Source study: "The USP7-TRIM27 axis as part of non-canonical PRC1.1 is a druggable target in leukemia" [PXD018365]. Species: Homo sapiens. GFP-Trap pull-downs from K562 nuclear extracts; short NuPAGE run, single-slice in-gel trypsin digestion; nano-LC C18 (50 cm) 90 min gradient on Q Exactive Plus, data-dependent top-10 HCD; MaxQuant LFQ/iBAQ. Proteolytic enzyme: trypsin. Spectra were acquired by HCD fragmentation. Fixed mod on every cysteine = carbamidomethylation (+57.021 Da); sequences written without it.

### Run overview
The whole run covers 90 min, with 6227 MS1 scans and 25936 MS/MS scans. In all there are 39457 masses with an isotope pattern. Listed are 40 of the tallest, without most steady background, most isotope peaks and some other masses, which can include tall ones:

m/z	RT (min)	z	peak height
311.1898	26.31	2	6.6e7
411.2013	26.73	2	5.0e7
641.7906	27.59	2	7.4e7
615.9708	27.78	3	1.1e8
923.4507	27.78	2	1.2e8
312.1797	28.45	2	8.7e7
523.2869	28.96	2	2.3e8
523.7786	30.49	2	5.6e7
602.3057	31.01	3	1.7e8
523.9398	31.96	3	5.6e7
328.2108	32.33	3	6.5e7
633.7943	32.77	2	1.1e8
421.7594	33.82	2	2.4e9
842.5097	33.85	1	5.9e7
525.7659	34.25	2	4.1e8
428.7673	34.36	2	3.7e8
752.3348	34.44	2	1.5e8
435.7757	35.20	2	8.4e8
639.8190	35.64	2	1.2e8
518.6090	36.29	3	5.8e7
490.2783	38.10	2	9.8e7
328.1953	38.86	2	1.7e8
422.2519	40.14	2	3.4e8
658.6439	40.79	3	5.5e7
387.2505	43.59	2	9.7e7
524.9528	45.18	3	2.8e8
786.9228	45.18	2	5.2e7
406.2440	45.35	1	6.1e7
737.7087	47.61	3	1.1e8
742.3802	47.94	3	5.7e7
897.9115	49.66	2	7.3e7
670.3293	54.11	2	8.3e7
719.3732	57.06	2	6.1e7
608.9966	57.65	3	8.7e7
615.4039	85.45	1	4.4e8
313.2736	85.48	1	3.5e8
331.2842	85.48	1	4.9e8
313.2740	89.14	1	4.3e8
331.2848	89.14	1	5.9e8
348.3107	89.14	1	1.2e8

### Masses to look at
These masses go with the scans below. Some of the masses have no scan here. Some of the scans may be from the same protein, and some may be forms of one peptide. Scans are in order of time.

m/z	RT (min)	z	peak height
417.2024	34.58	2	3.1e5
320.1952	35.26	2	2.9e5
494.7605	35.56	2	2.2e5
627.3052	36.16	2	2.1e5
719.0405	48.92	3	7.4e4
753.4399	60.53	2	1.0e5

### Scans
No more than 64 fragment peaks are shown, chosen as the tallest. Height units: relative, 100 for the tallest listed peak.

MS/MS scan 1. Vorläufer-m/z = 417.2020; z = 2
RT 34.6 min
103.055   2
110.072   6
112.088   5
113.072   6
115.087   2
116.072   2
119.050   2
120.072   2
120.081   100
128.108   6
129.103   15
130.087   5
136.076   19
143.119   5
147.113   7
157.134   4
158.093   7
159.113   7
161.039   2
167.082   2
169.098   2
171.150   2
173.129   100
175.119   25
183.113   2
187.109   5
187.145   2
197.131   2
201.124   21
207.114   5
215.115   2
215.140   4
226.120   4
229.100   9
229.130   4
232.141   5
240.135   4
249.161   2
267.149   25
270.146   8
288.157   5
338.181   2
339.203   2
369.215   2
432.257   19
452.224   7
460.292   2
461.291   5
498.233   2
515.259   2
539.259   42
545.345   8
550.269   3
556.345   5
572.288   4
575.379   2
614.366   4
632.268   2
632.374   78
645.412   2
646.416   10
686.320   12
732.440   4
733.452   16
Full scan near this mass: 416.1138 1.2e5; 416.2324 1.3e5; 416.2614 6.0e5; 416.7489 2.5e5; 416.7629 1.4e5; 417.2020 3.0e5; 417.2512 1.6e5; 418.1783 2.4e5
Leading candidate: FFSGYGR
Confidence: 0.85
Competing matches: n/a
Peak identities:
- y(1) +R, 175.119
- y(2) +G, 232.141
- y(4) +GY, 452.224
- y(5) +S, 539.259
- y(6) +F, 686.320
- y(1)-NH3, 158.093
- y(2)-NH3, 215.115
- a(2), 267.149
- imm R-NH3, 112.088
- imm F, 120.081
- imm Y, 136.076
Probable second peptide in the scan: SISISVAR, 2+, precursor 416.75. Ions: b(2) 201.124, b(3) 288.157, y(4) 432.257, y(5) 545.345, y(6) 632.374

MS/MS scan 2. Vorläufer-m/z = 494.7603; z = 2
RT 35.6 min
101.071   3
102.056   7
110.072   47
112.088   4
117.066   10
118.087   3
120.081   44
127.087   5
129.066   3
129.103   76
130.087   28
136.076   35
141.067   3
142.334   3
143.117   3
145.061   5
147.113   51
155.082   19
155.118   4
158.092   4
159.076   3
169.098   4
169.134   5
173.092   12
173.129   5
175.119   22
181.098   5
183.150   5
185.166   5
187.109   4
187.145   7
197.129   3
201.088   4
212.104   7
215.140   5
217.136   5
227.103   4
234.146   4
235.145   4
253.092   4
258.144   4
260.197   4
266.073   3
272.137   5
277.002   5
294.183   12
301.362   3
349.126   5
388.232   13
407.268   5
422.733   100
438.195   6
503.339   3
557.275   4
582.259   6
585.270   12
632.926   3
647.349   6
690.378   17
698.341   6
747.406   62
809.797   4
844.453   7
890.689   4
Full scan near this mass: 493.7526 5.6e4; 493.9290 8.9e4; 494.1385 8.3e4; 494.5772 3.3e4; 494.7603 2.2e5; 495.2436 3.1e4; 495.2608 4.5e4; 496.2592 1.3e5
Leading candidate: GSPGGPEFLK
Confidence: 0.99
Competing matches: n/a
Peak identities:
- y(1) +K, 147.113
- y(2) +L, 260.197
- y(3) +F, 407.268
- y(6) +GPE, 690.378
- y(7) +G, 747.406
- y(8) +P, 844.453
- y(8)++, 422.733
- b(2) +GS, 145.061
- b(7), 582.259
- y(1)-H2O, 129.103
- y(1)-NH3, 130.087
- a(2), 117.066
- internal-PG-CO, 127.087
- internal-PG, 155.082
- internal-PGG, 212.104
- internal-PE, 227.103
- internal-PGGPEF, 585.270
- imm E, 102.056
- imm F, 120.081

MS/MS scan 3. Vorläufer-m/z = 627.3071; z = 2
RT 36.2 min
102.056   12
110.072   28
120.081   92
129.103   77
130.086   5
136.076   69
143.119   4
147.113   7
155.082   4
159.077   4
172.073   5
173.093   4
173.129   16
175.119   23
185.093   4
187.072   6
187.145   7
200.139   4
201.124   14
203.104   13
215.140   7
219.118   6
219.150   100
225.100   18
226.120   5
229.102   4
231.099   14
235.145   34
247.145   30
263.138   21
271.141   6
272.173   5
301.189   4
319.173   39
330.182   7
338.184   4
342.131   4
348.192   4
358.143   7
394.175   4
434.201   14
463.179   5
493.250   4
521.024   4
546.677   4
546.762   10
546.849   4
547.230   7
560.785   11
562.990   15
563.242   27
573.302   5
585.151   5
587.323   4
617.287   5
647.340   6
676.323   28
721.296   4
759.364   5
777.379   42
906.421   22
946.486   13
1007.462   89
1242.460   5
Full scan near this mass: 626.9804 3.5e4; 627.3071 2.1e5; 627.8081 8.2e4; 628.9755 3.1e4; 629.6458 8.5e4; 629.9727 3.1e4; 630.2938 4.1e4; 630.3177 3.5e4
Leading candidate: FVTETLEDGSR
Confidence: 0.99
Competing matches: n/a
Peak identities:
- y(1) +R, 175.119
- y(3) +GS, 319.173
- y(4) +D, 434.201
- y(5) +E, 563.242
- y(6) +L, 676.323
- y(7) +T, 777.379
- y(8) +E, 906.421
- y(9) +T, 1007.462
- b(2) +FV, 247.145
- b(3) +T, 348.192
- y(7)-H2O, 759.364
- b(3)-H2O, 330.182
- a(2), 219.150
- internal-VT-CO, 173.129
- internal-TL-CO, 187.145
- internal-VT, 201.124
- internal-TE-CO, 203.104
- internal-TL, 215.140
- internal-TE, 231.099
- imm E, 102.056
- imm F, 120.081

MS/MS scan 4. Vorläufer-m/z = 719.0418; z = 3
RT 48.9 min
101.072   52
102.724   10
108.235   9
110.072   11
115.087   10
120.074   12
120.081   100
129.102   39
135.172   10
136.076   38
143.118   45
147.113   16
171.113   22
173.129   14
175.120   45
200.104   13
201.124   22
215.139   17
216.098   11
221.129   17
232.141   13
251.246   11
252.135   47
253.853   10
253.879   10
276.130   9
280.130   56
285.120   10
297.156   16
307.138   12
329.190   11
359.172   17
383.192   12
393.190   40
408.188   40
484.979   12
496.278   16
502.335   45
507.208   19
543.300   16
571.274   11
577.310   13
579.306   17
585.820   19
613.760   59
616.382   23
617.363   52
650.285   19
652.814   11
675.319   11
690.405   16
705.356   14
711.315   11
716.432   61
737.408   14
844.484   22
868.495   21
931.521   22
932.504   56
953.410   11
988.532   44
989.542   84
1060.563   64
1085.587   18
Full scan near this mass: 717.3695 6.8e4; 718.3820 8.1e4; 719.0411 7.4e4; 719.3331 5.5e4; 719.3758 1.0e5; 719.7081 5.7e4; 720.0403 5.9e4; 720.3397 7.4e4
Leading candidate: AVETLQAGQDGPGSQVDTLLR
Confidence: 0.90
Competing matches: n/a
Peak identities:
- y(1) +R, 175.120
- y(4) +TLL, 502.335
- y(5) +D, 617.363
- y(6) +V, 716.432
- y(7) +Q, 844.484
- y(8) +S, 931.521
- y(9) +G, 988.532
- y(10) +P, 1085.587
- y(10)++, 543.300
- b(2) +AV, 171.113
- b(4)-H2O, 383.192
- b(5)-H2O, 496.278
- a(2), 143.118
- imm Q, 101.072

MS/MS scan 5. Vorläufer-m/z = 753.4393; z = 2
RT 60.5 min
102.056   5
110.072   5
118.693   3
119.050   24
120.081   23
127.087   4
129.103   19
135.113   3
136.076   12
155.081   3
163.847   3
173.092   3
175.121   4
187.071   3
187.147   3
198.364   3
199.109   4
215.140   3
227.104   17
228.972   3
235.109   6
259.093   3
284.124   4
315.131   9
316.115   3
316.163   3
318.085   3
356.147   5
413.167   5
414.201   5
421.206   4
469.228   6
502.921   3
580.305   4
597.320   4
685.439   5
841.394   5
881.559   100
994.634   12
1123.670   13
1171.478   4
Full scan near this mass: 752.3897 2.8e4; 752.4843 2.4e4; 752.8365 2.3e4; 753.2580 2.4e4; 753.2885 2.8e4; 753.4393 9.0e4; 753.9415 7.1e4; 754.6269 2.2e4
Leading candidate: VGPEELPVVGQLLR
Confidence: 0.85
Competing matches: n/a
Peak identities:
- y(1) +R, 175.121
- y(6), 685.439
- y(8) +PV, 881.559
- y(9) +L, 994.634
- y(10) +E, 1123.670
- a(2), 129.103
- internal-GP-CO, 127.087
- internal-GP, 155.081
- internal-PE-CO, 199.109
- internal-PE, 227.104
- internal-EE, 259.093
- internal-GPE, 284.124
- internal-PEE, 356.147
- internal-GPEE, 413.167
- internal-PEEL, 469.228
- imm E, 102.056

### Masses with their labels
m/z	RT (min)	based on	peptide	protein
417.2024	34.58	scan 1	FFSGYGR	SRSF6
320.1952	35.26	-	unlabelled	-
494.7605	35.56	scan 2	GSPGGPEFLK	FLYWCH1
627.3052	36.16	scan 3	FVTETLEDGSR	TEX10
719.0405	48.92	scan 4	AVETLQAGQDGPGSQVDTLLR	FLYWCH1
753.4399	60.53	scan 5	VGPEELPVVGQLLR	TEX10

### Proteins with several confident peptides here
- Scans 2 and 4: 2 peptides of FLYWCH-type zinc finger-containing protein 1 (FLYWCH1, Q4VC44). These scans cover residues 347-367 and 502-511 of its 716 residues.
- Scans 3 and 5: 2 peptides of Testis-expressed protein 10 (TEX10, Q9NXF1). These scans cover residues 463-473 and 852-865 of its 929 residues.